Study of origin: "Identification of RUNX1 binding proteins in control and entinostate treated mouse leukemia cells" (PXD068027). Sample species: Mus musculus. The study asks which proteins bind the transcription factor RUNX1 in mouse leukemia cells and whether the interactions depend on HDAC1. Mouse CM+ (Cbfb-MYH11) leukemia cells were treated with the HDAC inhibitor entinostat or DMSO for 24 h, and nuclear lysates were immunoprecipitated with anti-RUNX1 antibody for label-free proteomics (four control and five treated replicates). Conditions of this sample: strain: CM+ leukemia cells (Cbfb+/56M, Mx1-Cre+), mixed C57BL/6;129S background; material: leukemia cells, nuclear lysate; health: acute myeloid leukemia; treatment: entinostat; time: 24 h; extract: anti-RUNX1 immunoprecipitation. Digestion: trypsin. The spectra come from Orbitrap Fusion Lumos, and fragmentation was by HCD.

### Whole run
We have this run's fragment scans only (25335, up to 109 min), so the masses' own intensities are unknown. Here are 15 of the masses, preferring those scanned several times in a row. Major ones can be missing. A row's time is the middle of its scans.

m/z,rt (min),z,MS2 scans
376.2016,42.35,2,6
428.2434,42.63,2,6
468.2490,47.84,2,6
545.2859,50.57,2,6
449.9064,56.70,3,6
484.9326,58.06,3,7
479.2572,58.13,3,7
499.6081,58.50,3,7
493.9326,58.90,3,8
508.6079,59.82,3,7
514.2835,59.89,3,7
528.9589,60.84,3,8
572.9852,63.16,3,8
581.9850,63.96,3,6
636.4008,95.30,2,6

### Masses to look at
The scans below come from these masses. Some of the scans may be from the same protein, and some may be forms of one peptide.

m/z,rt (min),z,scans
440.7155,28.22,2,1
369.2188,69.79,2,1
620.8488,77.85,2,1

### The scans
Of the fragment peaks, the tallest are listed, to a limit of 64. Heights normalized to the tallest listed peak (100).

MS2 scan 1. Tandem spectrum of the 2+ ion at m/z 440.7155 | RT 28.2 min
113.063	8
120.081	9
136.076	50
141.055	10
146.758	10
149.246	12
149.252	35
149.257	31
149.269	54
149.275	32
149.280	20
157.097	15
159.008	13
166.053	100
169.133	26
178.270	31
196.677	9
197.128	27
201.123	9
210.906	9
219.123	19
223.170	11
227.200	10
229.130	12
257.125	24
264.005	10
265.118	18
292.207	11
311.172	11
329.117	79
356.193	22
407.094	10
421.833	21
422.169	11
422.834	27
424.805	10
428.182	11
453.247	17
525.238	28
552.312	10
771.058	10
Rank 1: VGAGAPVYM[Oxidation] (99%)
Source protein: Histone H2A type 2-A (Hist2h2aa1, Q6GSS7) (or a close relative)
Assignments:
immonium Y	136.076
b2	157.097
y1	166.053
internal-GAGA	257.125
y2-CH4SO	265.118
y2	329.117
b5	356.193
y3	428.182
b6	453.247
y4	525.238
b7	552.312

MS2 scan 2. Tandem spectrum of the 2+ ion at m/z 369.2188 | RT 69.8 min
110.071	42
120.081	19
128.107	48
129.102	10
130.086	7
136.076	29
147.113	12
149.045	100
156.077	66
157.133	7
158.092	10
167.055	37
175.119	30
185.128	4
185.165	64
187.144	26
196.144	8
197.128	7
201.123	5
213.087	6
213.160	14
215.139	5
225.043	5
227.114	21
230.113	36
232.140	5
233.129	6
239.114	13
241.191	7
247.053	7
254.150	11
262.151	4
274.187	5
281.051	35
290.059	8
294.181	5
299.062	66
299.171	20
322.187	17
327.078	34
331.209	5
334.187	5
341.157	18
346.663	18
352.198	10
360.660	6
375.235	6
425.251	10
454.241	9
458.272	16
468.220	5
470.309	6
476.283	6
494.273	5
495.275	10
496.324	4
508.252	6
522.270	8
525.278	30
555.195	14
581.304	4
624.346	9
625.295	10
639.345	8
Rank 1: IVALNAH (99%)
Source protein: rRNA 2'-O-methyltransferase fibrillarin (Fbl, P35550) (or a close relative)
Assignments:
immonium H	110.071
y1	156.077
a2	185.165
b2	213.160
y2	227.114
internal-ALN	299.171
y3	341.157
y4	454.241
y5-NH3	508.252
y5	525.278
y6	624.346

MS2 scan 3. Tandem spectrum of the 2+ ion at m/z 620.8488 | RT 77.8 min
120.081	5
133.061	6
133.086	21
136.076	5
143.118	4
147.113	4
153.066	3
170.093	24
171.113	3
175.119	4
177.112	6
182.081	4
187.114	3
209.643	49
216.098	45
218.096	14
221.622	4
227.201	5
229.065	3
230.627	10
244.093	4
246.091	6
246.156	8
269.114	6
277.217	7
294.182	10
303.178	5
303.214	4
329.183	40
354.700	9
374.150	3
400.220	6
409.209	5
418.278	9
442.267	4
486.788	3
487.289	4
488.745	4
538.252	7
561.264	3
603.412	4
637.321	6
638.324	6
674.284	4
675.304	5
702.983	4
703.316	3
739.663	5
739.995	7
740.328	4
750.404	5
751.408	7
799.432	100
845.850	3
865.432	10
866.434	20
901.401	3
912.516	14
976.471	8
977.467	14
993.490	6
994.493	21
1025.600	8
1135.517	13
Rank 1: TNIIPVIEDAR (70%); else TNIIPVLEDAR (25%)
Leucine and isoleucine cannot be told apart here.
Source protein: rRNA 2'-O-methyltransferase fibrillarin (Fbl, P35550) (or a close relative)
Assignments under the best match:
y1	175.119
b2	216.098
y2	246.156
b3	329.183
y7++	400.220
b4	442.267
y7	799.432
y8	912.516
y9	1025.600

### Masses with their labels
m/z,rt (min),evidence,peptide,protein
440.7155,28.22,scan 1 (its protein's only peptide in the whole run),VGAGAPVYM[Oxidation],Hist2h2aa1 (or a close relative) (rests on one peptide)
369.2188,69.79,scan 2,IVALNAH,Fbl (or a close relative)
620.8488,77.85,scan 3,TNIIPVIEDAR (I or L uncertain),Fbl (or a close relative)

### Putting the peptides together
- Scans 2 and 3: 2 peptides of rRNA 2'-O-methyltransferase fibrillarin (Fbl, P35550). These scans cover residues 214-224 and 251-257 of its 327 residues. Each could also come from a close relative.